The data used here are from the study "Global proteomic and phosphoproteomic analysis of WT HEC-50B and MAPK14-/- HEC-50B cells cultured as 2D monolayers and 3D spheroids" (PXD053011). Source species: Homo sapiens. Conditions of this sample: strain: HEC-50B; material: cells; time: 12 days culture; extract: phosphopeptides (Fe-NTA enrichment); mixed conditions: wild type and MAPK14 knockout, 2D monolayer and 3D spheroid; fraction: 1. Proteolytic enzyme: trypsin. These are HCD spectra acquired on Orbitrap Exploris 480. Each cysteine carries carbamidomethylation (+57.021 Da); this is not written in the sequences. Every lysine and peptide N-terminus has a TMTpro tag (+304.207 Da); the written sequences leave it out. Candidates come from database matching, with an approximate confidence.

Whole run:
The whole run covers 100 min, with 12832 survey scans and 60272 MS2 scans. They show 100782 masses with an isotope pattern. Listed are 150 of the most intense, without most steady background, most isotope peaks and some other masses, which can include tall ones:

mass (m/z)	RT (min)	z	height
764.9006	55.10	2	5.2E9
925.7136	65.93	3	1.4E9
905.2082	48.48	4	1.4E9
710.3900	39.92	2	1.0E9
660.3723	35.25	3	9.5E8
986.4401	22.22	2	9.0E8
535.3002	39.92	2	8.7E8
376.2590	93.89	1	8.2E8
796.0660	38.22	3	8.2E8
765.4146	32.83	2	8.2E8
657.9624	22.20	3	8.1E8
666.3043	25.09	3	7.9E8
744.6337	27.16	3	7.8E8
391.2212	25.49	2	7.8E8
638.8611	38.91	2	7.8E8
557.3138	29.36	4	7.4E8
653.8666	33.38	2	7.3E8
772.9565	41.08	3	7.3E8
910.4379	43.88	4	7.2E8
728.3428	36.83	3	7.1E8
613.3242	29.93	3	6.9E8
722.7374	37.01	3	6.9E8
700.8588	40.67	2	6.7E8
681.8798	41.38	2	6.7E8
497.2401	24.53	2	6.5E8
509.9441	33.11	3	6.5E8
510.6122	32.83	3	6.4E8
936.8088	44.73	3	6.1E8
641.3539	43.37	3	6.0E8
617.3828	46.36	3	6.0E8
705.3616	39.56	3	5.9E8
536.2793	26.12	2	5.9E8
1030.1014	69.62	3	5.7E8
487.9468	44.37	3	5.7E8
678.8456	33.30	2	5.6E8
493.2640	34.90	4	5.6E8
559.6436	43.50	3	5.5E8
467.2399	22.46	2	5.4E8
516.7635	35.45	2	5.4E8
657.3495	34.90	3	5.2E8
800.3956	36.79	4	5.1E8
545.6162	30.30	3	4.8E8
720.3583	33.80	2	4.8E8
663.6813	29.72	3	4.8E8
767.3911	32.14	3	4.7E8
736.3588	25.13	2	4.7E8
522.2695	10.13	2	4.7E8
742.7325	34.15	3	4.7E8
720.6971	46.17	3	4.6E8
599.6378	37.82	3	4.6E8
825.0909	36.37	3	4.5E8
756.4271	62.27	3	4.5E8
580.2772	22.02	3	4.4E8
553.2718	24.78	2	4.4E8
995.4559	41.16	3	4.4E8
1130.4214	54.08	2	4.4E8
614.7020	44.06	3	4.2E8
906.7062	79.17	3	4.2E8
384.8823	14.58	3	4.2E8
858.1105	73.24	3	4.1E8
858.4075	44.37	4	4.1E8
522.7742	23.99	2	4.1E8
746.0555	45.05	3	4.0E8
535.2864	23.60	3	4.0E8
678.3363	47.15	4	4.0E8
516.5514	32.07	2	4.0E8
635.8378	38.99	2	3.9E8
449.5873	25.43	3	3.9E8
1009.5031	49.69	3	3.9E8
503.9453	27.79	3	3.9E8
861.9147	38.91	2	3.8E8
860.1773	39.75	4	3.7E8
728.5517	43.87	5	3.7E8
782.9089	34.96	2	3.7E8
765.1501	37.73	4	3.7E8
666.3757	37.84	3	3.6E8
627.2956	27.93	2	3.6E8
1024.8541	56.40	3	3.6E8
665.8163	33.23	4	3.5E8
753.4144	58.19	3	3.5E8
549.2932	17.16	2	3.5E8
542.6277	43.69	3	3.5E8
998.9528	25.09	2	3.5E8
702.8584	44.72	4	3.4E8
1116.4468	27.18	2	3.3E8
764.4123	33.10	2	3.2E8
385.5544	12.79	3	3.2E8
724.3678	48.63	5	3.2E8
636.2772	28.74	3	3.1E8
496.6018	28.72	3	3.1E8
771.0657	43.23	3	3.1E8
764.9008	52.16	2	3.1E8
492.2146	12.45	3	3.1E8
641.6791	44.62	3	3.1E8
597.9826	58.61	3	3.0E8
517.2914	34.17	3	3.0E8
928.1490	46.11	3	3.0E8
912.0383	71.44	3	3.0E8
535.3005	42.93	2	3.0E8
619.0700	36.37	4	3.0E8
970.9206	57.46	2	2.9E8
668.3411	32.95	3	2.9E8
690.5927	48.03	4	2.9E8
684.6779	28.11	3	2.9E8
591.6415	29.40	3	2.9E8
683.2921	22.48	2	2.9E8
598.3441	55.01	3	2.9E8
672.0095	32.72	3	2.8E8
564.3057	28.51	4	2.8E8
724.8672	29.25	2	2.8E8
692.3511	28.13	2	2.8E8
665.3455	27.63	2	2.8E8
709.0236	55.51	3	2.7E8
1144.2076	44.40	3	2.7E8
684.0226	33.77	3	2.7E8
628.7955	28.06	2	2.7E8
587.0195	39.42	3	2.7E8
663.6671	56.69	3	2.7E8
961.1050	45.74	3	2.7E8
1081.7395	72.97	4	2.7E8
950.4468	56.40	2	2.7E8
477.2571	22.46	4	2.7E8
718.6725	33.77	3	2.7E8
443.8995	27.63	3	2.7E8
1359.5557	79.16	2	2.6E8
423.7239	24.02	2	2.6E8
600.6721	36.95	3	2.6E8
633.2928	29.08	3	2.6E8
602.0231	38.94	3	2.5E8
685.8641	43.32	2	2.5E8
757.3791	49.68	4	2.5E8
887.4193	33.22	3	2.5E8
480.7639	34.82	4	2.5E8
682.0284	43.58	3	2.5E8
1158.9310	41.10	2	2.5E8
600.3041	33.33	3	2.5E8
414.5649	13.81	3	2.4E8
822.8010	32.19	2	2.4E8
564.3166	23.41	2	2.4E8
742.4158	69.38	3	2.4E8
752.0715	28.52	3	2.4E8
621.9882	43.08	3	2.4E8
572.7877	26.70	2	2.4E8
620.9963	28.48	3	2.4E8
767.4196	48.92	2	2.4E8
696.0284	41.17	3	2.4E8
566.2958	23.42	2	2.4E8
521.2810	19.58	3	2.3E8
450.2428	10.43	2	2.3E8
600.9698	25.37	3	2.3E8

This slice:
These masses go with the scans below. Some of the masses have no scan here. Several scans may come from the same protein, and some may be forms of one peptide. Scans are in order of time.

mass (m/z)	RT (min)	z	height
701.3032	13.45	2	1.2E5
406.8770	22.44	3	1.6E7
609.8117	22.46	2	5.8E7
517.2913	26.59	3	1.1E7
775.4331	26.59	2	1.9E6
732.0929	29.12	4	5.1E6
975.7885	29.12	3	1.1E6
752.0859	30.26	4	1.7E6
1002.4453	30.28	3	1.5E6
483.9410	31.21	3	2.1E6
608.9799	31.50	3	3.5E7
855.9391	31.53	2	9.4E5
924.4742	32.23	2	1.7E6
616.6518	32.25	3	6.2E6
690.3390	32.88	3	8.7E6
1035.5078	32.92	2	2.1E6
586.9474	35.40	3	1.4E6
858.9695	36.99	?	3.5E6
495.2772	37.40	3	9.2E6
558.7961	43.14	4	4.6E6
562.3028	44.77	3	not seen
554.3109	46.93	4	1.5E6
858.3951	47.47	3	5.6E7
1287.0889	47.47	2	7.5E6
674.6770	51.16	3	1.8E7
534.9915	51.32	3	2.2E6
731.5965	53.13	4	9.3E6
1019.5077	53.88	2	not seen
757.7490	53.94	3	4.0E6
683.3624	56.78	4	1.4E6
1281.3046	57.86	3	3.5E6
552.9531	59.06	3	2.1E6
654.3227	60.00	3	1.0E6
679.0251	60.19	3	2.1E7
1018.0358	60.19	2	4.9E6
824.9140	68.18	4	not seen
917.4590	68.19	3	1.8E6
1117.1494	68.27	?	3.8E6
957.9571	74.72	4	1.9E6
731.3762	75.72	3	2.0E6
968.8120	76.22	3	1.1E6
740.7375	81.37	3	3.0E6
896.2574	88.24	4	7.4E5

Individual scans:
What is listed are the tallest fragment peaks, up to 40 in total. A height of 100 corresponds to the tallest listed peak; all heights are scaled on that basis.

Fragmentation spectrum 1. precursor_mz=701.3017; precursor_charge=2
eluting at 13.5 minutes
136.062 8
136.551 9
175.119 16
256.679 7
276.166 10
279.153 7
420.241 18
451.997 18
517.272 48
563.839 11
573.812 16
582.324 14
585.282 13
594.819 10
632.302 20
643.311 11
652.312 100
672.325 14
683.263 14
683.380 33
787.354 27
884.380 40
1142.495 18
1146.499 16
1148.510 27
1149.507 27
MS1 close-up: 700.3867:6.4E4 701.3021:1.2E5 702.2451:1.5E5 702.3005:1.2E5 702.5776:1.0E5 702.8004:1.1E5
Assignment: DHDDTAS(ph)TR
Estimated probability: 0.70
Not ruled out: DHDDT(ph)ASTR 0.25
From: Homeobox protein Meis1 (MEIS1, O00470)
Fragment matches for the leading candidate:
m/z 175.119: y1
m/z 276.166: y2
m/z 420.241: b1
m/z 672.325: b3
m/z 787.354: b4
m/z 517.272: y5-H3PO4
m/z 632.302: y6-H3PO4
m/z 884.380: y8-H3PO4
m/z 652.312: p-H3PO4²⁺

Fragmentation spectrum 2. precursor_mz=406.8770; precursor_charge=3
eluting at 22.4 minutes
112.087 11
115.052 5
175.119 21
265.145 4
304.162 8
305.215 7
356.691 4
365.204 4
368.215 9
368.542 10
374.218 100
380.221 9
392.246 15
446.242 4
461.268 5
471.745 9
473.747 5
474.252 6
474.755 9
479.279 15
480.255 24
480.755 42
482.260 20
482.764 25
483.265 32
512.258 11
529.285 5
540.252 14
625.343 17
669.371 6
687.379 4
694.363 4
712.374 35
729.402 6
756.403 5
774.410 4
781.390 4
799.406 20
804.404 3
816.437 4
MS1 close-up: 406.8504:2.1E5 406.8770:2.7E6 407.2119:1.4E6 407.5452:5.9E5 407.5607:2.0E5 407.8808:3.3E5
Assignment: SSLS(ph)RER
Estimated probability: 0.99
From: Eukaryotic translation initiation factor 4 gamma 1 (EIF4G1, Q04637)
Fragment matches:
m/z 175.119: y1
m/z 304.162: y2
m/z 392.246: b1
m/z 479.279: b2
m/z 529.285: y4-H3PO4
m/z 265.145: y4-H3PO4²⁺
m/z 729.402: y6-H3PO4
m/z 365.204: y6-H3PO4²⁺
m/z 461.268: b2-H2O
m/z 374.218: p-H3PO4³⁺
m/z 112.087: Imm-R-NH3
m/z 305.215: cleaved tag

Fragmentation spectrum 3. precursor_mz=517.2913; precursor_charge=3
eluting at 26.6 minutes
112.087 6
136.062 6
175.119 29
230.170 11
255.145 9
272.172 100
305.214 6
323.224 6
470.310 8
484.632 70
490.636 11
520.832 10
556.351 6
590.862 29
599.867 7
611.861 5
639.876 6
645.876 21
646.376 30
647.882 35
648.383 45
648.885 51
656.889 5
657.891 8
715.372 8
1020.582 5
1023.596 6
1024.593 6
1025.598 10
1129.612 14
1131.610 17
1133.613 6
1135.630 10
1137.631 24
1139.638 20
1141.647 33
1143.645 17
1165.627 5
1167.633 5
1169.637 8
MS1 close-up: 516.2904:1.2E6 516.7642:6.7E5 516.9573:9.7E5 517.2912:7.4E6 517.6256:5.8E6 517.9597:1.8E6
Assignment: KTTTAS(ph)PR
Estimated probability: 0.99
From: Microtubule-actin cross-linking factor 1, isoforms 1/2/3/4/5 (MACF1, Q9UPN3)
Fragment matches:
m/z 175.119: y1
m/z 272.172: y2
m/z 470.310: b3²⁺
m/z 520.832: b4²⁺
m/z 556.351: b5²⁺
m/z 255.145: y2-NH3
m/z 715.372: y7-H3PO4
m/z 590.862: b6-H3PO4²⁺
m/z 484.632: p-H3PO4³⁺
m/z 112.087: Imm-R-NH3
m/z 305.214: cleaved tag

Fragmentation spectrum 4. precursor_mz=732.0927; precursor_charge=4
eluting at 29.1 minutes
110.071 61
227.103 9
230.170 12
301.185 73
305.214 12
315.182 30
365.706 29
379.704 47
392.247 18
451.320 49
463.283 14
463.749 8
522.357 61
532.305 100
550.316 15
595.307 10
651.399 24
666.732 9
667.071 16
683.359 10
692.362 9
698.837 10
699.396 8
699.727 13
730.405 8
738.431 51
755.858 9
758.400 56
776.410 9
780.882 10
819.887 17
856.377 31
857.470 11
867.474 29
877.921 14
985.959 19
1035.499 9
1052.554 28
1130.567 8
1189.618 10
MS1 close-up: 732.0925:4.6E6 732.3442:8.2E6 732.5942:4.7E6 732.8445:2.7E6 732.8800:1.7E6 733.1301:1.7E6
Assignment: SAS(ph)PEVSEGHENQHGQESEAK
Estimated probability: 0.99
From: Ribonuclease H1 (RNASEH1, O60930)
Fragment matches:
m/z 451.320: y1
m/z 522.357: y2
m/z 651.399: y3
m/z 738.431: y4
m/z 867.474: y5
m/z 1052.554: y7
m/z 1189.618: y8
m/z 595.307: y8²⁺
m/z 780.882: y11²⁺
m/z 877.921: y13²⁺
m/z 985.959: y15²⁺
m/z 1035.499: y16²⁺
m/z 392.247: b1
m/z 463.283: b2
m/z 856.377: b5
m/z 532.305: b3-H3PO4
m/z 758.400: b5-H3PO4
m/z 857.470: b6-H3PO4
m/z 1130.567: b9-H3PO4
m/z 698.837: b11-H3PO4²⁺
m/z 755.858: b12-H3PO4²⁺
m/z 819.887: b13-H3PO4²⁺
m/z 227.103: int PE
m/z 110.071: Imm-H
m/z 305.214: cleaved tag

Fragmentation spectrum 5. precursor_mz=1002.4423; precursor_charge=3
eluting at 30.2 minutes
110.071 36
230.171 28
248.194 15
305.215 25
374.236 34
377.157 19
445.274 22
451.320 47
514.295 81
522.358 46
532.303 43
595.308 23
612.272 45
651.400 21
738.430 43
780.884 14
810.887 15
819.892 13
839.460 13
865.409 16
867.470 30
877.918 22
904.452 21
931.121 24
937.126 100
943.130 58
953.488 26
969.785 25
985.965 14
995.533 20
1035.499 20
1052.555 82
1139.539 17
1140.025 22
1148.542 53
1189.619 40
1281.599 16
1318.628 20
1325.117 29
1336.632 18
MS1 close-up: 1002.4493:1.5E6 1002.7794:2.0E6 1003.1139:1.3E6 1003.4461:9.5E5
Compared with scan 4, this peptide measures about 79.96 Da heavier. The peaks in common include that scan's y5, y7, y8, y8²⁺, y11²⁺, y13²⁺, y15²⁺ and y16²⁺.
Assignment: S(ph)AS(ph)PEVSEGHENQHGQESEAK
Estimated probability: 0.98
From: Ribonuclease H1 (RNASEH1, O60930)
Fragment matches:
m/z 451.320: y1
m/z 522.358: y2
m/z 651.400: y3
m/z 738.430: y4
m/z 867.470: y5
m/z 995.533: y6
m/z 1052.555: y7
m/z 1189.619: y8
m/z 595.308: y8²⁺
m/z 780.884: y11²⁺
m/z 877.918: y13²⁺
m/z 985.965: y15²⁺
m/z 1035.499: y16²⁺
m/z 1148.542: y18²⁺
m/z 1139.539: y18-H2O²⁺
m/z 1140.025: y18-NH3²⁺
m/z 445.274: b2-H3PO4
m/z 612.272: b3-H3PO4
m/z 969.785: p-H3PO4³⁺
m/z 110.071: Imm-H
m/z 305.215: cleaved tag

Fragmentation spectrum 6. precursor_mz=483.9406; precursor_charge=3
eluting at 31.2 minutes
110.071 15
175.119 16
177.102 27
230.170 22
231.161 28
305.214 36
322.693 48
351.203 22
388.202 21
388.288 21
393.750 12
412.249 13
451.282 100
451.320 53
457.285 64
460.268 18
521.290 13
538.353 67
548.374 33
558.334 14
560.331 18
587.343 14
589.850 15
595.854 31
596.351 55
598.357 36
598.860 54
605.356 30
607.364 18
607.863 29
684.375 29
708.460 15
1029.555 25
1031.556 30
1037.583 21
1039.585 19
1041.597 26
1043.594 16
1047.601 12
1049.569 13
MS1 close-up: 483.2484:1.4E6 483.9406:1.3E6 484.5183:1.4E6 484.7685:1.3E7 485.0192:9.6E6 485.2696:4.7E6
Assignment: RNS(ph)GLSK
Estimated probability: 0.99
From: Histone acetyltransferase KAT7 (KAT7, O95251)
Fragment matches:
m/z 451.320: y1
m/z 538.353: y2
m/z 708.460: y4
m/z 231.161: b1²⁺
m/z 558.334: b2-NH3
m/z 322.693: b3-H3PO4²⁺
m/z 351.203: b4-H3PO4²⁺
m/z 451.282: p-H3PO4³⁺
m/z 305.214: cleaved tag

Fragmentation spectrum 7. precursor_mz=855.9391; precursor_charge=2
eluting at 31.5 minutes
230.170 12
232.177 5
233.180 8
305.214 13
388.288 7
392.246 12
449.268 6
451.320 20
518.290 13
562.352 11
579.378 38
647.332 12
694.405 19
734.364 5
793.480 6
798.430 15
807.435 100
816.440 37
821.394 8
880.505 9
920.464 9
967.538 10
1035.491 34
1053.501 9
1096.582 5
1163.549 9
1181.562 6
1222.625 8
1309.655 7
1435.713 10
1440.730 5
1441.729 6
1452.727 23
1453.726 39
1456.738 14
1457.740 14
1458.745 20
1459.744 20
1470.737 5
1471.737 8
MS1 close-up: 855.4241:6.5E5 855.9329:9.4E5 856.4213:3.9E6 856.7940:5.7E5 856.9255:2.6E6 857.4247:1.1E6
Assignment: SGSIQQM(ox)EQLNR
Estimated probability: 0.90
From: E3 ubiquitin-protein ligase HECW1 (HECW1, Q76N89)
Fragment matches:
m/z 392.246: b1
m/z 449.268: b2
m/z 1181.562: b8
m/z 1309.655: b9
m/z 518.290: b3-H2O
m/z 1035.491: b7-NH3
m/z 1163.549: b8-H2O
m/z 305.214: cleaved tag

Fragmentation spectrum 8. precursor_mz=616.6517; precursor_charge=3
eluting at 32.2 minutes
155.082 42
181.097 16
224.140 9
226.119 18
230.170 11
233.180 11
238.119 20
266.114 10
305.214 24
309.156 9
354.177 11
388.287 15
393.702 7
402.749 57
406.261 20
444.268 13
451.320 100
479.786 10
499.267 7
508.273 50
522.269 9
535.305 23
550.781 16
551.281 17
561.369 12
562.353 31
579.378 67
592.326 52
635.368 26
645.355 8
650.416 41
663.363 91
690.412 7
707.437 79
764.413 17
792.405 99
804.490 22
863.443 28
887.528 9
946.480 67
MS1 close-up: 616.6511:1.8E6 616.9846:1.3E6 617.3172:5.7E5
Assignment: TEGAEAT(ph)PGAQK
Estimated probability: 0.99
From: Gamma-interferon-inducible protein 16 (IFI16, Q16666)
Fragment matches:
m/z 451.320: y1
m/z 579.378: y2
m/z 650.416: y3
m/z 707.437: y4
m/z 804.490: y5
m/z 402.749: y5²⁺
m/z 406.261: b1
m/z 535.305: b2
m/z 592.326: b3
m/z 663.363: b4
m/z 792.405: b5
m/z 863.443: b6
m/z 561.369: y2-H2O
m/z 562.353: y2-NH3
m/z 690.412: y4-NH3
m/z 887.528: y6-H3PO4
m/z 444.268: y6-H3PO4²⁺
m/z 479.786: y7-H3PO4²⁺
m/z 645.355: b4-H2O
m/z 946.480: b7-H3PO4
m/z 635.368: a4
m/z 764.413: a5
m/z 155.082: int PG
m/z 226.119: int PGA
m/z 354.177: int PGAQ
m/z 305.214: cleaved tag

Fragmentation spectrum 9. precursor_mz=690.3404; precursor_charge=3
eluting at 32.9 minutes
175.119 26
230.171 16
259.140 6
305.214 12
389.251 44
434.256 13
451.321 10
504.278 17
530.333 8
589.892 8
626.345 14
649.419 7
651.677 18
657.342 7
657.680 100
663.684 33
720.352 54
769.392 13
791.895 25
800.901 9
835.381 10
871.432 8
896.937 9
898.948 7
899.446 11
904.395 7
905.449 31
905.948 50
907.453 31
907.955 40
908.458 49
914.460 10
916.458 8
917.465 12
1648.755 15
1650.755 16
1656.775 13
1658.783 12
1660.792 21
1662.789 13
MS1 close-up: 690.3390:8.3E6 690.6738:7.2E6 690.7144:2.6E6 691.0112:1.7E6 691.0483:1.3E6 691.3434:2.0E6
Assignment: EGGSKS(ph)DSEDITR
Estimated probability: 0.80
Not ruled out: EGGS(ph)KSDSEDITR 0.20
From: Homeobox protein Meis1 (MEIS1, O00470)
Fragment matches for the leading candidate:
m/z 175.119: y1
m/z 389.251: y3
m/z 504.278: y4
m/z 720.352: y6
m/z 835.381: y7
m/z 434.256: b1
m/z 259.140: y2-NH3
m/z 904.395: y8-H3PO4
m/z 769.392: y12-H3PO4²⁺
m/z 626.345: b7-H3PO4²⁺
m/z 791.895: b10-H3PO4²⁺
m/z 657.680: p-H3PO4³⁺
m/z 305.214: cleaved tag

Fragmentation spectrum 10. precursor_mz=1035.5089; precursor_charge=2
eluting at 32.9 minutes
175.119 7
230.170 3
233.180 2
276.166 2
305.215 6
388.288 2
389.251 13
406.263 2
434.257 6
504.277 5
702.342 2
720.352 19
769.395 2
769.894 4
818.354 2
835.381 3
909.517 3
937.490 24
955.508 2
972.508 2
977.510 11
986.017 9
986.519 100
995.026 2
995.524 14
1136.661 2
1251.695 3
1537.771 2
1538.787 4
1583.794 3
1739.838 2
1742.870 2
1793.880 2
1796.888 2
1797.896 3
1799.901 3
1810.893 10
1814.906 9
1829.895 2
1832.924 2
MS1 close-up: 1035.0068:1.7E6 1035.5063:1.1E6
Assignment: EGGS(ph)KSDSEDITR with an M+1 precursor
Estimated probability: 0.50
Not ruled out: EGGSKS(ph)DSEDITR with an M+1 precursor 0.45
From: Homeobox protein Meis1 (MEIS1, O00470)
Fragment matches for the leading candidate:
m/z 175.119: y1
m/z 276.166: y2
m/z 389.251: y3
m/z 504.277: y4
m/z 720.352: y6
m/z 835.381: y7
m/z 434.257: b1
m/z 702.342: y6-H2O
m/z 818.354: y7-NH3
m/z 1537.771: y12-H3PO4
m/z 769.395: y12-H3PO4²⁺
m/z 1136.661: b6-H3PO4
m/z 406.263: a1
m/z 986.017: p-H3PO4²⁺
m/z 305.215: cleaved tag
m/z 769.894: y12-H3PO4²⁺ isotope
m/z 986.519: p-H3PO4²⁺ isotope
m/z 1538.787: y12-H3PO4 isotope

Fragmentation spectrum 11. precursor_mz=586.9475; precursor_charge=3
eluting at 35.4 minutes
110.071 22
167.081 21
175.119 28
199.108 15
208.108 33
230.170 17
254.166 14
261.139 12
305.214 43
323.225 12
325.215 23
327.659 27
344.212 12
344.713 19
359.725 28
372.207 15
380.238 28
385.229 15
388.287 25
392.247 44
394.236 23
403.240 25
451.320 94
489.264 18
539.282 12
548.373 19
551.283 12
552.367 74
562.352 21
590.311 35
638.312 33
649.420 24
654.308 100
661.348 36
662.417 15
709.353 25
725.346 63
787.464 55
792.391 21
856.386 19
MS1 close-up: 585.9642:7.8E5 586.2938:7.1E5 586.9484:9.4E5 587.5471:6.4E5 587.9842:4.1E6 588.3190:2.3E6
Assignment: SM(ox)DAMSS(ph)PTK
Estimated probability: 0.95
From: Microtubule-actin cross-linking factor 1, isoforms 1/2/3/4/5 (MACF1, Q9UPN3)
Fragment matches:
m/z 451.320: y1
m/z 552.367: y2
m/z 649.420: y3
m/z 325.215: y3²⁺
m/z 392.247: b1
m/z 539.282: b2
m/z 654.308: b3
m/z 725.346: b4
m/z 856.386: b5
m/z 359.725: y4-H3PO4²⁺
m/z 403.240: y5-H3PO4²⁺
m/z 590.311: b3-CH4SO
m/z 661.348: b4-CH4SO
m/z 792.391: b5-CH4SO
m/z 199.108: int PT
m/z 305.214: cleaved tag

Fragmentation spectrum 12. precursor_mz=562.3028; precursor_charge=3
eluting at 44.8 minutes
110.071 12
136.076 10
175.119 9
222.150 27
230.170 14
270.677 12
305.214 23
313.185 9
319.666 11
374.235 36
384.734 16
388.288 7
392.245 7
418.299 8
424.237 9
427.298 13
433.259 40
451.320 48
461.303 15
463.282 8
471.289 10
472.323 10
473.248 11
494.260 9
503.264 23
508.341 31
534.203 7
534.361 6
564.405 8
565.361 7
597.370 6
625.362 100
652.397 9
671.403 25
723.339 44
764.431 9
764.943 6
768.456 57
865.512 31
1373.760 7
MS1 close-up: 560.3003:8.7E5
Assignment: S(ph)PPGPPPYGK
Estimated probability: 0.99
From: Atrophin-1 (ATN1, P54259)
Fragment matches:
m/z 451.320: y1
m/z 508.341: y2
m/z 671.403: y3
m/z 768.456: y4
m/z 384.734: y4²⁺
m/z 865.512: y5
m/z 433.259: y5²⁺
m/z 723.339: b4
m/z 471.289: b2-H3PO4
m/z 625.362: b4-H3PO4
m/z 136.076: Imm-Y
m/z 305.214: cleaved tag

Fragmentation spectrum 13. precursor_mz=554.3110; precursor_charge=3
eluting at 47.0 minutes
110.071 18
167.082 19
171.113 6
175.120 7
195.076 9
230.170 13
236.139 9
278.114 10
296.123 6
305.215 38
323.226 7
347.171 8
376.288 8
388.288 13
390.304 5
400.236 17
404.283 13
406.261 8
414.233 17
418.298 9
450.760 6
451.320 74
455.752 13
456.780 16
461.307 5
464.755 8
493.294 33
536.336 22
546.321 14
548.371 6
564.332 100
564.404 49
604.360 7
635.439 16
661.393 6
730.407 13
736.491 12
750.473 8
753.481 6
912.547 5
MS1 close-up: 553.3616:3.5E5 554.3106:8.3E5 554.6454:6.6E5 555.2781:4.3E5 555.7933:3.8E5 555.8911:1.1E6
Assignment: TSAPS(ph)PTALK
Estimated probability: 0.99
From: Enhancer of polycomb homolog 2 (EPC2, Q52LR7)
Fragment matches:
m/z 451.320: y1
m/z 564.404: y2
m/z 635.439: y3
m/z 736.491: y4
m/z 406.261: b1
m/z 493.294: b2
m/z 564.332: b3
m/z 661.393: b4
m/z 546.321: b3-H2O
m/z 730.407: b5-H3PO4
m/z 536.336: a3
m/z 305.215: cleaved tag

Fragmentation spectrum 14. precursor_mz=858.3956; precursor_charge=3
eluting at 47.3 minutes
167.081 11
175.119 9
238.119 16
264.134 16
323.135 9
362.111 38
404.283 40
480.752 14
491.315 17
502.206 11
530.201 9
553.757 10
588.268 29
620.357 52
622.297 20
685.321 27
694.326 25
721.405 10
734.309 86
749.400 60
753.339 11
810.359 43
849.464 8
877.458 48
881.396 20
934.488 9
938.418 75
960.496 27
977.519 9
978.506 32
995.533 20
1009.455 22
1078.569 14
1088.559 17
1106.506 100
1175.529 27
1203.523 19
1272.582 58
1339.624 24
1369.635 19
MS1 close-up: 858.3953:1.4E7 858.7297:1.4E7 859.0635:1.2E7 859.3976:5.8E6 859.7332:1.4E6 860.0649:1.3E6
Assignment: VSEEQTQPPS(ph)PAGAGMSTAMGR
Estimated probability: 0.99
From: Gamma-interferon-inducible protein 16 (IFI16, Q16666)
Fragment matches:
m/z 175.119: y1
m/z 622.297: y6
m/z 753.339: y7
m/z 810.359: y8
m/z 881.396: y9
m/z 938.418: y10
m/z 1009.455: y11
m/z 1106.506: y12
m/z 553.757: y12²⁺
m/z 734.309: y15²⁺
m/z 404.283: b1
m/z 491.315: b2
m/z 620.357: b3
m/z 749.400: b4
m/z 877.458: b5
m/z 978.506: b6
m/z 1175.529: y13-H3PO4
m/z 588.268: y13-H3PO4²⁺
m/z 1272.582: y14-H3PO4
m/z 1369.635: y15-H3PO4
m/z 685.321: y15-H3PO4²⁺
m/z 960.496: b6-H2O
m/z 1088.559: b7-H2O
m/z 721.405: a4
m/z 849.464: a5
m/z 362.111: int PPS(ph)
m/z 530.201: int PPS(ph)PA

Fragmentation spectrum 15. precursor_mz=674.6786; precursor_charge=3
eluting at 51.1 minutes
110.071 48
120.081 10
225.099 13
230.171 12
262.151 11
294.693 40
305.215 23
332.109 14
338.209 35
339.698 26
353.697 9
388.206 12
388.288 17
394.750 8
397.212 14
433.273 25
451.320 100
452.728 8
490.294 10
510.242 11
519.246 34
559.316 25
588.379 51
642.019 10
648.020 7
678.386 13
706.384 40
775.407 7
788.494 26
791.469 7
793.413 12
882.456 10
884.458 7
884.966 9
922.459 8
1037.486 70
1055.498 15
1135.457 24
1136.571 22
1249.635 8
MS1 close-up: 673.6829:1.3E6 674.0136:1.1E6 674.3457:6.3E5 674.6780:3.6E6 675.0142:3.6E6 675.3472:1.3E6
Assignment: QGS(ph)FSEDVISHK
Estimated probability: 0.95
From: Microtubule-actin cross-linking factor 1, isoforms 1/2/3/4/5 (MACF1, Q9UPN3)
Fragment matches:
m/z 451.320: y1
m/z 588.379: y2
m/z 294.693: y2²⁺
m/z 338.209: y3²⁺
m/z 788.494: y4
m/z 394.750: y4²⁺
m/z 433.273: b1
m/z 490.294: b2
m/z 1135.457: b7
m/z 559.316: b3-H3PO4
m/z 706.384: b4-H3PO4
m/z 793.413: b5-H3PO4
m/z 922.459: b6-H3PO4
m/z 1037.486: b7-H3PO4
m/z 1249.635: b9-H3PO4
m/z 642.019: p-H3PO4³⁺
m/z 225.099: int SH
m/z 332.109: int SED
m/z 110.071: Imm-H
m/z 120.081: Imm-F
m/z 305.215: cleaved tag

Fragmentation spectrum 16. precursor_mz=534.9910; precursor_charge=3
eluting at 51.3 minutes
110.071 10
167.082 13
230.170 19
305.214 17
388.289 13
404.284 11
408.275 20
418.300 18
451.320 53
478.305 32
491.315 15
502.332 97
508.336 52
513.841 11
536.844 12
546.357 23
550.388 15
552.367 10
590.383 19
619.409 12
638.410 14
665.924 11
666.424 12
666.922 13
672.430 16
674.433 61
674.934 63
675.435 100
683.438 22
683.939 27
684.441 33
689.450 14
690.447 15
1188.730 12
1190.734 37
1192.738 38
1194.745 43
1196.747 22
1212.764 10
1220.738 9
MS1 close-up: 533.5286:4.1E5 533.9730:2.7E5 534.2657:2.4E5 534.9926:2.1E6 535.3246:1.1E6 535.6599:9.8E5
Assignment: LQLRAS(ph)VK
Estimated probability: 0.99
From: E3 ubiquitin-protein ligase HECW1 (HECW1, Q76N89)
Fragment matches:
m/z 451.320: y1
m/z 550.388: y2
m/z 418.300: b1
m/z 546.357: b2
m/z 408.275: b4²⁺
m/z 619.409: y3-H3PO4
m/z 690.447: y4-H3PO4
m/z 478.305: b6-H3PO4²⁺
m/z 502.332: p-H3PO4³⁺
m/z 305.214: cleaved tag

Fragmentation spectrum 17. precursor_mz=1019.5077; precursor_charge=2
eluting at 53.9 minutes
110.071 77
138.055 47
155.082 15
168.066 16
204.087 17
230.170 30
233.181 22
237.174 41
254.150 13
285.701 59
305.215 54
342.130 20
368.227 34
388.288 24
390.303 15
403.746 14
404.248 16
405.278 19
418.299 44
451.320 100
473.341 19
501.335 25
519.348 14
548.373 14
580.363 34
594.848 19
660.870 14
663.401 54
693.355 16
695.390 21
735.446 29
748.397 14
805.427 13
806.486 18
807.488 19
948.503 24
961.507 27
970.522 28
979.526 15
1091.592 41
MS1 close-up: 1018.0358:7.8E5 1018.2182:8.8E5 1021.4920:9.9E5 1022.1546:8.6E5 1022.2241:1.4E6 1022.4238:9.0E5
Assignment: LTS(ph)CTPGLEDEK
Estimated probability: 0.55
Not ruled out: LTSCT(ph)PGLEDEK 0.40
From: Nesprin-2 (SYNE2, Q8WXH0)
Fragment matches for the leading candidate:
m/z 451.320: y1
m/z 580.363: y2
m/z 695.390: y3
m/z 1091.592: y7
m/z 418.299: b1
m/z 519.348: b2
m/z 501.335: b2-H2O
m/z 748.397: b4-H3PO4
m/z 390.303: a1
m/z 970.522: p-H3PO4²⁺
m/z 305.215: cleaved tag

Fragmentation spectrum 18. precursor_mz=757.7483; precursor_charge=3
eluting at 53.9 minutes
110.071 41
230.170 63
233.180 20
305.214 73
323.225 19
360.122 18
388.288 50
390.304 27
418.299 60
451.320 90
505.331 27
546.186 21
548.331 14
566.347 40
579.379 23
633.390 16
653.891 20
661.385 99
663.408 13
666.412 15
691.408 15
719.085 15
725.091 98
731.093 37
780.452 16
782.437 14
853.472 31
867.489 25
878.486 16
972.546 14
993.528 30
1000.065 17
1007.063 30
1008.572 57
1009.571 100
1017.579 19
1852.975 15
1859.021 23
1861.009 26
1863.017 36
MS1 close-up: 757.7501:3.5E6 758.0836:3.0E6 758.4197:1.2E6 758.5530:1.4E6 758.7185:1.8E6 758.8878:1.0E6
Assignment: LSWGKGS(ph)SGGSGAK
Estimated probability: 0.98
From: Eukaryotic translation initiation factor 4 gamma 1 (EIF4G1, Q04637)
Fragment matches:
m/z 451.320: y1
m/z 579.379: y3
m/z 666.412: y4
m/z 780.452: y6
m/z 867.489: y7
m/z 418.299: b1
m/z 505.331: b2
m/z 691.408: b3
m/z 993.528: y9-H3PO4
m/z 878.486: y13-H3PO4²⁺
m/z 653.891: b7-H3PO4²⁺
m/z 390.304: a1
m/z 725.091: p-H3PO4³⁺
m/z 305.214: cleaved tag

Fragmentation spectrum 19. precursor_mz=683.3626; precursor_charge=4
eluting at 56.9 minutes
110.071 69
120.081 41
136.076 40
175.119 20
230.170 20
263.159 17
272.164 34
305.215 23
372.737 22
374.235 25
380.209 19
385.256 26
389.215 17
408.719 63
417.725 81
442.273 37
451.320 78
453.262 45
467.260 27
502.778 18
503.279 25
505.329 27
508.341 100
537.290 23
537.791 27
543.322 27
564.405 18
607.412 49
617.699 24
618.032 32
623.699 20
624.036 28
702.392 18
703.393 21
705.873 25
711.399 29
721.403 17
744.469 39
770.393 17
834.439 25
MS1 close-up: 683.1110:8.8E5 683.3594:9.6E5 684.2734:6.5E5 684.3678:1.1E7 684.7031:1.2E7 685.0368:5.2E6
Assignment: HLGPHSAANCPYSEINLNK
Estimated probability: 0.50
From: Lethal(3)malignant brain tumor-like protein 3 (L3MBTL3, Q96JM7), if the peptide is right
Fragment matches:
m/z 451.320: y1
m/z 442.273: b1
m/z 467.260: b6²⁺
m/z 502.778: b7²⁺
m/z 110.071: Imm-H
m/z 136.076: Imm-Y
m/z 305.215: cleaved tag

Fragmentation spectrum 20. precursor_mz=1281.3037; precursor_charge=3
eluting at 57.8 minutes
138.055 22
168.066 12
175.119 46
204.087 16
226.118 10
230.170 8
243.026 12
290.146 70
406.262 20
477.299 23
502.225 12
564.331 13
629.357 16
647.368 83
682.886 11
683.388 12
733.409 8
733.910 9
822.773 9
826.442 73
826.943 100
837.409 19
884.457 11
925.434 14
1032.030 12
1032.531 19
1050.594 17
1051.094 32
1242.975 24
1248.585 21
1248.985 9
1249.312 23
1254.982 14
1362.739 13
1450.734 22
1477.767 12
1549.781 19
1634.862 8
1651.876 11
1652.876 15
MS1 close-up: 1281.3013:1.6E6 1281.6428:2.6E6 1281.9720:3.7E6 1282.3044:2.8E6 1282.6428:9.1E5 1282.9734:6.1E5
Assignment: TASTPTPPQT(ph)GGGLEPQAN(deam)GETPQVAVIVRPDDR
Estimated probability: 0.80
Not ruled out: TAST(ph)PTPPQTGGGLEPQANGETPQVAVIVRPDDR with an M+1 precursor 0.05
From: Eukaryotic translation initiation factor 4 gamma 1 (EIF4G1, Q04637)
Fragment matches for the leading candidate:
m/z 175.119: y1
m/z 290.146: y2
m/z 502.225: y4
m/z 682.886: y12²⁺
m/z 733.409: y13²⁺
m/z 1651.876: y15
m/z 826.442: y15²⁺
m/z 1032.030: y19²⁺
m/z 406.262: b1
m/z 477.299: b2
m/z 564.331: b3
m/z 1634.862: y15-NH3
m/z 647.368: b4-H2O
m/z 226.118: int PQ
m/z 683.388: y12²⁺ isotope
m/z 733.910: y13²⁺ isotope
m/z 826.943: y15²⁺ isotope
m/z 1032.531: y19²⁺ isotope
m/z 1652.876: y15 isotope

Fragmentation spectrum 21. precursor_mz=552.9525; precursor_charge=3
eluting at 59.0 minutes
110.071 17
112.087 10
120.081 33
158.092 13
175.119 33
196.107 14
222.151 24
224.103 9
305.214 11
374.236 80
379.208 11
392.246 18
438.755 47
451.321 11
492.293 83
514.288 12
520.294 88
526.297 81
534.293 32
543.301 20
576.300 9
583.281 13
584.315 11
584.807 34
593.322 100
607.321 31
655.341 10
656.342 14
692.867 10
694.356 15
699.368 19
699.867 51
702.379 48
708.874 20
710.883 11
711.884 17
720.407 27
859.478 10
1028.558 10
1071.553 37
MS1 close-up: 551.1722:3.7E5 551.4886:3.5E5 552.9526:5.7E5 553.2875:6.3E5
Assignment: S(ph)PPDRIDIFGR
Estimated probability: 0.99
From: Arginine and glutamate-rich protein 1 (ARGLU1, Q9NWB6)
Fragment matches:
m/z 175.119: y1
m/z 379.208: y3
m/z 492.293: y4
m/z 607.321: y5
m/z 720.407: y6
m/z 438.755: y7²⁺
m/z 593.322: y10²⁺
m/z 583.281: b7²⁺
m/z 158.092: y1-NH3
m/z 859.478: y7-NH3
m/z 1071.553: y9-NH3
m/z 584.315: y10-H2O²⁺
m/z 584.807: y10-NH3²⁺
m/z 534.293: b7-H3PO4²⁺
m/z 520.294: p-H3PO4³⁺
m/z 694.356: int PPDRID
m/z 112.087: Imm-R-NH3
m/z 120.081: Imm-F
m/z 305.214: cleaved tag

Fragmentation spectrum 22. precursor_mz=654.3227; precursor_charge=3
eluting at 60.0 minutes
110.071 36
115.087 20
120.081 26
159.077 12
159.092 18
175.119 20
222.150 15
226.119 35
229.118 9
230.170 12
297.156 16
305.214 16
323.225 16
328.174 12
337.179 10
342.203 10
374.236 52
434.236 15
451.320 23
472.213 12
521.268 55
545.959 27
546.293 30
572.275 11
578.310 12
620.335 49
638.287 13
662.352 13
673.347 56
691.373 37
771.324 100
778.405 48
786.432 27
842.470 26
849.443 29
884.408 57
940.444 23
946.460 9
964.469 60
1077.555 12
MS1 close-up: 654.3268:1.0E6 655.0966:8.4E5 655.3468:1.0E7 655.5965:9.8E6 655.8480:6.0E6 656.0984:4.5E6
Assignment: S(ph)PSDLLDASAVSATSR
Estimated probability: 0.99
From: Syntaxin-10 (STX10, O60499)
Fragment matches:
m/z 175.119: y1
m/z 434.236: y4
m/z 521.268: y5
m/z 620.335: y6
m/z 691.373: y7
m/z 778.405: y8
m/z 849.443: y9
m/z 964.469: y10
m/z 1077.555: y11
m/z 472.213: b1
m/z 771.324: b4
m/z 884.408: b5
m/z 946.460: y10-H2O
m/z 638.287: b3-H2O
m/z 673.347: b4-H3PO4
m/z 786.432: b5-H3PO4
m/z 159.077: int AS
m/z 229.118: int DL
m/z 342.203: int DLL
m/z 305.214: cleaved tag

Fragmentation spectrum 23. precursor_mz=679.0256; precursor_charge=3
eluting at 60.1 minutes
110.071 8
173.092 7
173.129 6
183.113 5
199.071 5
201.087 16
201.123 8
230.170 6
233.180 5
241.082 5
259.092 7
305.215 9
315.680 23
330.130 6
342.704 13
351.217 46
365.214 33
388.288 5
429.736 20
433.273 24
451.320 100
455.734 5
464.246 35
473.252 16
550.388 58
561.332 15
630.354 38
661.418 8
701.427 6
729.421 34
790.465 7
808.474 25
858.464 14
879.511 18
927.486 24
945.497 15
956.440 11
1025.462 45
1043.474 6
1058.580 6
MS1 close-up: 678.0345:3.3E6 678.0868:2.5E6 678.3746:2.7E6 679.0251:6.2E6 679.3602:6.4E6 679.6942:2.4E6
Assignment: QQS(ph)VESLAEEVK
Estimated probability: 0.99
From: Nesprin-2 (SYNE2, Q8WXH0)
Fragment matches:
m/z 451.320: y1
m/z 550.388: y2
m/z 808.474: y4
m/z 879.511: y5
m/z 433.273: b1
m/z 561.332: b2
m/z 956.440: b5
m/z 1043.474: b6
m/z 661.418: y3-H2O
m/z 790.465: y4-H2O
m/z 630.354: b3-H3PO4
m/z 729.421: b4-H3PO4
m/z 858.464: b5-H3PO4
m/z 945.497: b6-H3PO4
m/z 1025.462: b6-H2O
m/z 1058.580: b7-H3PO4
m/z 173.092: int AE-CO
m/z 173.129: int SL-CO
m/z 183.113: int SL-H2O
m/z 201.087: int AE
m/z 201.123: int SL
m/z 241.082: int EE-H2O
m/z 259.092: int EE
m/z 330.130: int AEE
m/z 305.215: cleaved tag

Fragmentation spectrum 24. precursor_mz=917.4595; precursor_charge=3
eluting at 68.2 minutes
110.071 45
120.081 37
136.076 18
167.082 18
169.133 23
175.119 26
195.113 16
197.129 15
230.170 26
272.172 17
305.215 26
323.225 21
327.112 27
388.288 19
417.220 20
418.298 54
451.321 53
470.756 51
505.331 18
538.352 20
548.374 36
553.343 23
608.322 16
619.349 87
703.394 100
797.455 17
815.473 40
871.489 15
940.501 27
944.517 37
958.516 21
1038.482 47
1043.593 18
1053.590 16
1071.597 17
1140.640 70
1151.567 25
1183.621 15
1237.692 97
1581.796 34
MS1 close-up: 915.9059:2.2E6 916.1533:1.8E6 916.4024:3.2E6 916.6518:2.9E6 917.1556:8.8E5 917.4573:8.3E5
Assignment: LSES(ph)PASLPSCPPVETALINQR
Estimated probability: 0.99
From: Autophagy-related protein 2 homolog A (ATG2A, Q2TAZ0)
Fragment matches:
m/z 175.119: y1
m/z 417.220: y3
m/z 815.473: y7
m/z 944.517: y8
m/z 1043.593: y9
m/z 1140.640: y10
m/z 1237.692: y11
m/z 619.349: y11²⁺
m/z 1581.796: y14
m/z 418.298: b1
m/z 505.331: b2
m/z 703.394: b4-H3PO4
m/z 871.489: b6-H3PO4
m/z 958.516: b7-H3PO4
m/z 1038.482: b7-H2O
m/z 1071.597: b8-H3PO4
m/z 1151.567: b8-H2O
m/z 169.133: int PV-CO
m/z 195.113: int PP
m/z 197.129: int PV
m/z 305.215: cleaved tag

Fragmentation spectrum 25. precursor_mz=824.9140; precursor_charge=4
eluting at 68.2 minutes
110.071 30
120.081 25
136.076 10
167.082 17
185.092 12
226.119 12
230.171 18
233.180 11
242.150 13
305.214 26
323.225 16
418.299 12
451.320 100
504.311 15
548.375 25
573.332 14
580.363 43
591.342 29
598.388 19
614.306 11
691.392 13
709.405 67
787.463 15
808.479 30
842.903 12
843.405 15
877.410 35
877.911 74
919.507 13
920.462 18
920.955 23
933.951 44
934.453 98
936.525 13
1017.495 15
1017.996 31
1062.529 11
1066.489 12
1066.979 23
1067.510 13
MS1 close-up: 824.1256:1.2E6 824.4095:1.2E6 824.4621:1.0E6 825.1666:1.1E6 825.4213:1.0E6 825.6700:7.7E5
Assignment: GAASPVLQEDHCDS(ph)LPSVLQVEEK
Estimated probability: 0.85
From: Junction-mediating and -regulatory protein (JMY, Q8N9B5)
Fragment matches:
m/z 451.320: y1
m/z 580.363: y2
m/z 709.405: y3
m/z 808.479: y4
m/z 936.525: y5
m/z 504.311: b3
m/z 591.342: b4
m/z 787.463: b6
m/z 842.903: b13²⁺
m/z 691.392: y3-H2O
m/z 919.507: y5-NH3
m/z 573.332: b4-H2O
m/z 877.410: b14-H3PO4²⁺
m/z 933.951: b15-H3PO4²⁺
m/z 167.082: int SP-H2O
m/z 185.092: int SP
m/z 242.150: int LQ
m/z 110.071: Imm-H
m/z 305.214: cleaved tag
m/z 843.405: b13²⁺ isotope
m/z 877.911: b14-H3PO4²⁺ isotope
m/z 934.453: b15-H3PO4²⁺ isotope

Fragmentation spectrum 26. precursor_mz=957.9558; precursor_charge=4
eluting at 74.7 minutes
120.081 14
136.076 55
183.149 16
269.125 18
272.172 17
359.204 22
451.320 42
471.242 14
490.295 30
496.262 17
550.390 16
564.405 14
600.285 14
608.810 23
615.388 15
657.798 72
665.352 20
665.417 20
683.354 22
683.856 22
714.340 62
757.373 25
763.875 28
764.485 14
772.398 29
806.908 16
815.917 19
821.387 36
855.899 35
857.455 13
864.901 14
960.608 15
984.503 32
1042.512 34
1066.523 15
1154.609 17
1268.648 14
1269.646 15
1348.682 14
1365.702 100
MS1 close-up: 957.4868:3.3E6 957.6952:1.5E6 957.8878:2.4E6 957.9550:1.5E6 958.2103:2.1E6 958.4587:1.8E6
Assignment: RAT(ph)LDEEDLVDSLSEGDAYPNGLQVNFHSPR
Estimated probability: 0.99
From: Endothelin-converting enzyme 1 (ECE1, P42892)
Fragment matches:
m/z 272.172: y2
m/z 359.204: y3
m/z 496.262: y4
m/z 757.373: y6
m/z 984.503: y8
m/z 1154.609: y10
m/z 1268.648: y11
m/z 1365.702: y12
m/z 683.354: y12²⁺
m/z 471.242: b5²⁺
m/z 600.285: b7²⁺
m/z 657.798: b8²⁺
m/z 714.340: b9²⁺
m/z 763.875: b10²⁺
m/z 821.387: b11²⁺
m/z 864.901: b12²⁺
m/z 1348.682: y12-NH3
m/z 615.388: b3-H3PO4
m/z 608.810: b8-H3PO4²⁺
m/z 665.352: b9-H3PO4²⁺
m/z 772.398: b11-H3PO4²⁺
m/z 815.917: b12-H3PO4²⁺
m/z 855.899: b12-H2O²⁺
m/z 1066.523: b17-H3PO4²⁺
m/z 269.125: int PNG
m/z 120.081: Imm-F
m/z 136.076: Imm-Y
m/z 683.856: y12²⁺ isotope
m/z 1269.646: y11 isotope

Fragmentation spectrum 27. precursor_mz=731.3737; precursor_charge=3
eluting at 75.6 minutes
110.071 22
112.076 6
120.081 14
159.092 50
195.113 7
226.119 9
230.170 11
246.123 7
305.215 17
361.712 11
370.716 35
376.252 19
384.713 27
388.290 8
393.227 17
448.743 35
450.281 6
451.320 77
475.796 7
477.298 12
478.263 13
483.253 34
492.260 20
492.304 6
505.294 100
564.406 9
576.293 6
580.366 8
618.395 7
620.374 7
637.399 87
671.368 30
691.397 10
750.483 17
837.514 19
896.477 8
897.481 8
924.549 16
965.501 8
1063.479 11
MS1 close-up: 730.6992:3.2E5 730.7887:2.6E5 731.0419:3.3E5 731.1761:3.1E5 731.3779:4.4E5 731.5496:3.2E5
Assignment: AEPS(ph)PQSWSSLWK with an M+1 precursor
Estimated probability: 0.95
From: Nesprin-2 (SYNE2, Q8WXH0)
Fragment matches:
m/z 451.320: y1
m/z 637.399: y2
m/z 750.483: y3
m/z 837.514: y4
m/z 924.549: y5
m/z 376.252: b1
m/z 505.294: b2
m/z 620.374: y2-NH3
m/z 671.368: b4-H3PO4
m/z 896.477: b6-H3PO4
m/z 1063.479: b7-H2O
m/z 477.298: a2
m/z 226.119: int PQ
m/z 159.092: Imm-W
m/z 305.215: cleaved tag
m/z 897.481: b6-H3PO4 isotope

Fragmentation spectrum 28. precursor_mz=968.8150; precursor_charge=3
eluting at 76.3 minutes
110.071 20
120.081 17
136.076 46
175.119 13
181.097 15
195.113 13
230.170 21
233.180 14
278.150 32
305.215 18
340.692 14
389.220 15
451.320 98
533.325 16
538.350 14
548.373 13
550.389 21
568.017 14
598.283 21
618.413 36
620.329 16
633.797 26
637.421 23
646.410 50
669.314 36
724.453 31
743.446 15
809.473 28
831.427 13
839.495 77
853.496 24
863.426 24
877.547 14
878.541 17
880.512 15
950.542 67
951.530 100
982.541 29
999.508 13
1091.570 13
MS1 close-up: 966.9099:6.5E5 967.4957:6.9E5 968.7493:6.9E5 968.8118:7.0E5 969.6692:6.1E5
Assignment: RGSM(ox)S(ph)YLAAVEEEVEESSVK
Estimated probability: 0.60
Not ruled out: RGS(ph)M(ox)SYLAAVEEEVEESSVK 0.35
From: Nesprin-2 (SYNE2, Q8WXH0)
Fragment matches for the leading candidate:
m/z 451.320: y1
m/z 550.389: y2
m/z 637.421: y3
m/z 724.453: y4
m/z 853.496: y5
m/z 982.541: y6
m/z 598.283: b7²⁺
m/z 633.797: b8²⁺
m/z 669.314: b9²⁺
m/z 620.329: b9-H3PO4²⁺
m/z 863.426: b13-H3PO4²⁺
m/z 136.076: Imm-Y
m/z 305.215: cleaved tag

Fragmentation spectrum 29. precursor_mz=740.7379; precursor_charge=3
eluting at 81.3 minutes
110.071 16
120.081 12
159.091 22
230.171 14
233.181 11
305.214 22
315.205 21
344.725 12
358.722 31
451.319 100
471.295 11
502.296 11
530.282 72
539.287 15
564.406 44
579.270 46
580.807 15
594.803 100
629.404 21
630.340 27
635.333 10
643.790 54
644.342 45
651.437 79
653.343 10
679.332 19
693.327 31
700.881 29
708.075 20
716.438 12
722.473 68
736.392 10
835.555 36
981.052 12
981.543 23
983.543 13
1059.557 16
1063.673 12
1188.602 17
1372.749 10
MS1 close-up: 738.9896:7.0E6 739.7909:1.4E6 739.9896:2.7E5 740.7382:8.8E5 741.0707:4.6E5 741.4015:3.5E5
Assignment: RVS(ph)SPMDEVLASLK
Estimated probability: 0.85
Not ruled out: RVSS(ph)PMDEVLASLK 0.10
From: Junction-mediating and -regulatory protein (JMY, Q8N9B5)
Fragment matches for the leading candidate:
m/z 451.319: y1
m/z 564.406: y2
m/z 651.437: y3
m/z 722.473: y4
m/z 835.555: y5
m/z 1063.673: y7
m/z 579.270: b7²⁺
m/z 643.790: b8²⁺
m/z 693.327: b9²⁺
m/z 629.404: b3-H3PO4
m/z 315.205: b3-H3PO4²⁺
m/z 716.438: b4-H3PO4
m/z 358.722: b4-H3PO4²⁺
m/z 1059.557: b7-H3PO4
m/z 530.282: b7-H3PO4²⁺
m/z 1188.602: b8-H3PO4
m/z 594.803: b8-H3PO4²⁺
m/z 644.342: b9-H3PO4²⁺
m/z 700.881: b10-H3PO4²⁺
m/z 736.392: b11-H3PO4²⁺
m/z 708.075: p-H3PO4³⁺
m/z 305.214: cleaved tag

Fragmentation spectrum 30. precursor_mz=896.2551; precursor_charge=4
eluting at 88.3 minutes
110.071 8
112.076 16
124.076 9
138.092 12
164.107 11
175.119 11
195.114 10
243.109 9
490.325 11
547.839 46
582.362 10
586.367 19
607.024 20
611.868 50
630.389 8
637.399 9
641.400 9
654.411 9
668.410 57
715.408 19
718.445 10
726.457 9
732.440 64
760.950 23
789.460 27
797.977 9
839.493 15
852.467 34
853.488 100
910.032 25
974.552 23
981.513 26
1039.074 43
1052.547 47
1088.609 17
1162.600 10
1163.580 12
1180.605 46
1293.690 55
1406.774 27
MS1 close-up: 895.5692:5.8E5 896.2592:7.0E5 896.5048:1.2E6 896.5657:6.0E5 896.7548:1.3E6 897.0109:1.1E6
Assignment: KLEDQLQGGQLEEVILQAEHELNLAR
Estimated probability: 0.90
From: NADH dehydrogenase [ubiquinone] 1 alpha subcomplex subunit 5 (NDUFA5, Q16718)
Fragment matches:
m/z 175.119: y1
m/z 586.367: y5
m/z 715.408: y6
m/z 852.467: y7
m/z 981.513: y8
m/z 1052.547: y9
m/z 1180.605: y10
m/z 1293.690: y11
m/z 1406.774: y12
m/z 490.325: b3²⁺
m/z 547.839: b4²⁺
m/z 611.868: b5²⁺
m/z 668.410: b6²⁺
m/z 732.440: b7²⁺
m/z 760.950: b8²⁺
m/z 789.460: b9²⁺
m/z 853.488: b10²⁺
m/z 910.032: b11²⁺
m/z 974.552: b12²⁺
m/z 1039.074: b13²⁺
m/z 1088.609: b14²⁺
m/z 1162.600: y10-H2O
m/z 1163.580: y10-NH3
m/z 243.109: int QGG
m/z 110.071: Imm-H

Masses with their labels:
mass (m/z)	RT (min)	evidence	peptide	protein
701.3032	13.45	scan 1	DHDDTAS(ph)TR (site uncertain)	MEIS1
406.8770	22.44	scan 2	SSLS(ph)RER	EIF4G1
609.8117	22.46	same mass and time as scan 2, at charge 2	SSLS(ph)RER	EIF4G1
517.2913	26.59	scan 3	KTTTAS(ph)PR	MACF1
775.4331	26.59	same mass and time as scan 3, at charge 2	KTTTAS(ph)PR	MACF1
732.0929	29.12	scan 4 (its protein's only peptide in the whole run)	SAS(ph)PEVSEGHENQHGQESEAK	RNASEH1 (rests on one peptide)
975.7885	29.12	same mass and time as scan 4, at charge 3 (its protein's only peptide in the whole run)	SAS(ph)PEVSEGHENQHGQESEAK	RNASEH1 (rests on one peptide)
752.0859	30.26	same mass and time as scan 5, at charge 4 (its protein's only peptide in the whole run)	S(ph)AS(ph)PEVSEGHENQHGQESEAK	RNASEH1 (rests on one peptide)
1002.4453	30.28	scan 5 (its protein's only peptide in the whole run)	S(ph)AS(ph)PEVSEGHENQHGQESEAK	RNASEH1 (rests on one peptide)
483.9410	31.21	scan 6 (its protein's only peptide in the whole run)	RNS(ph)GLSK	KAT7 (rests on one peptide)
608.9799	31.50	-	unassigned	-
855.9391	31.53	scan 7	SGSIQQM(ox)EQLNR	HECW1
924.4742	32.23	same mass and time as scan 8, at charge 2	TEGAEAT(ph)PGAQK	IFI16
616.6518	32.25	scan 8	TEGAEAT(ph)PGAQK	IFI16
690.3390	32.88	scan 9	EGGSKS(ph)DSEDITR (site uncertain)	MEIS1
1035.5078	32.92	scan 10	EGGS(ph)KSDSEDITR with an M+1 precursor (site uncertain)	MEIS1
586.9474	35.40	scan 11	SM(ox)DAMSS(ph)PTK	MACF1
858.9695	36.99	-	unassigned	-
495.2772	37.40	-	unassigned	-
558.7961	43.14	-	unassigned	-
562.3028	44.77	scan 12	S(ph)PPGPPPYGK	ATN1
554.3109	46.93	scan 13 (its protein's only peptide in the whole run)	TSAPS(ph)PTALK	EPC2 (rests on one peptide)
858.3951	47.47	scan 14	VSEEQTQPPS(ph)PAGAGMSTAMGR	IFI16
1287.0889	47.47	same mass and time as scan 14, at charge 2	VSEEQTQPPS(ph)PAGAGMSTAMGR	IFI16
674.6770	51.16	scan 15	QGS(ph)FSEDVISHK	MACF1
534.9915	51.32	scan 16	LQLRAS(ph)VK	HECW1
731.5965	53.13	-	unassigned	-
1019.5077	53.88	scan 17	LTS(ph)CTPGLEDEK (site uncertain)	SYNE2
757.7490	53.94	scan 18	LSWGKGS(ph)SGGSGAK	EIF4G1
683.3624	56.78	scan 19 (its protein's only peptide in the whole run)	HLGPHSAANCPYSEINLNK (only a guess)	L3MBTL3, if the peptide is right (rests on one peptide)
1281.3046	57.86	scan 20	TASTPTPPQT(ph)GGGLEPQAN(deam)GETPQVAVIVRPDDR (modification uncertain)	EIF4G1
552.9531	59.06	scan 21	S(ph)PPDRIDIFGR	ARGLU1
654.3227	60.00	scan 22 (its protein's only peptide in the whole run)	S(ph)PSDLLDASAVSATSR	STX10 (rests on one peptide)
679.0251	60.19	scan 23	QQS(ph)VESLAEEVK	SYNE2
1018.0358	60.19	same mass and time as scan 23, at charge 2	QQS(ph)VESLAEEVK	SYNE2
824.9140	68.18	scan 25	GAASPVLQEDHCDS(ph)LPSVLQVEEK	JMY
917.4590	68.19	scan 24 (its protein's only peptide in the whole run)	LSES(ph)PASLPSCPPVETALINQR	ATG2A (rests on one peptide)
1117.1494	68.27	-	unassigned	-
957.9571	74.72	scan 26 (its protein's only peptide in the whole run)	RAT(ph)LDEEDLVDSLSEGDAYPNGLQVNFHSPR	ECE1 (rests on one peptide)
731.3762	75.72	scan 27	AEPS(ph)PQSWSSLWK with an M+1 precursor	SYNE2
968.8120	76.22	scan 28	RGSM(ox)S(ph)YLAAVEEEVEESSVK (site uncertain)	SYNE2
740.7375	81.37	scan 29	RVS(ph)SPMDEVLASLK (site uncertain)	JMY
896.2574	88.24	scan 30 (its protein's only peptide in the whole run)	KLEDQLQGGQLEEVILQAEHELNLAR	NDUFA5 (rests on one peptide)

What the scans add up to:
- Scans 1, 9 and 10: 2 peptides of Homeobox protein Meis1 (MEIS1, O00470). These scans cover residues 191-203 and 216-224 of its 390 residues.
- Scans 2, 18 and 20: 3 peptides of Eukaryotic translation initiation factor 4 gamma 1 (EIF4G1, Q04637). These scans cover residues 202-235, 1091-1104 and 1144-1150 of its 1599 residues.
- Scans 3, 11 and 15: 3 peptides of Microtubule-actin cross-linking factor 1, isoforms 1/2/3/4/5 (MACF1, Q9UPN3). These scans cover residues 3925-3936, 4490-4499 and 7375-7382 of its 7388 residues.
- Scans 7 and 16: 2 peptides of E3 ubiquitin-protein ligase HECW1 (HECW1, Q76N89). These scans cover residues 522-529 and 872-883 of its 1606 residues.
- Scans 8 and 14: 2 peptides of Gamma-interferon-inducible protein 16 (IFI16, Q16666). These scans cover residues 117-128 and 144-165 of its 785 residues.
- Scans 17, 23, 27 and 28: 4 peptides of Nesprin-2 (SYNE2, Q8WXH0). These scans cover residues 2779-2790, 4106-4125, 4133-4145 and 6347-6358 of its 6885 residues.
- Scans 25 and 29: 2 peptides of Junction-mediating and -regulatory protein (JMY, Q8N9B5). These scans cover residues 710-733 and 886-899 of its 988 residues.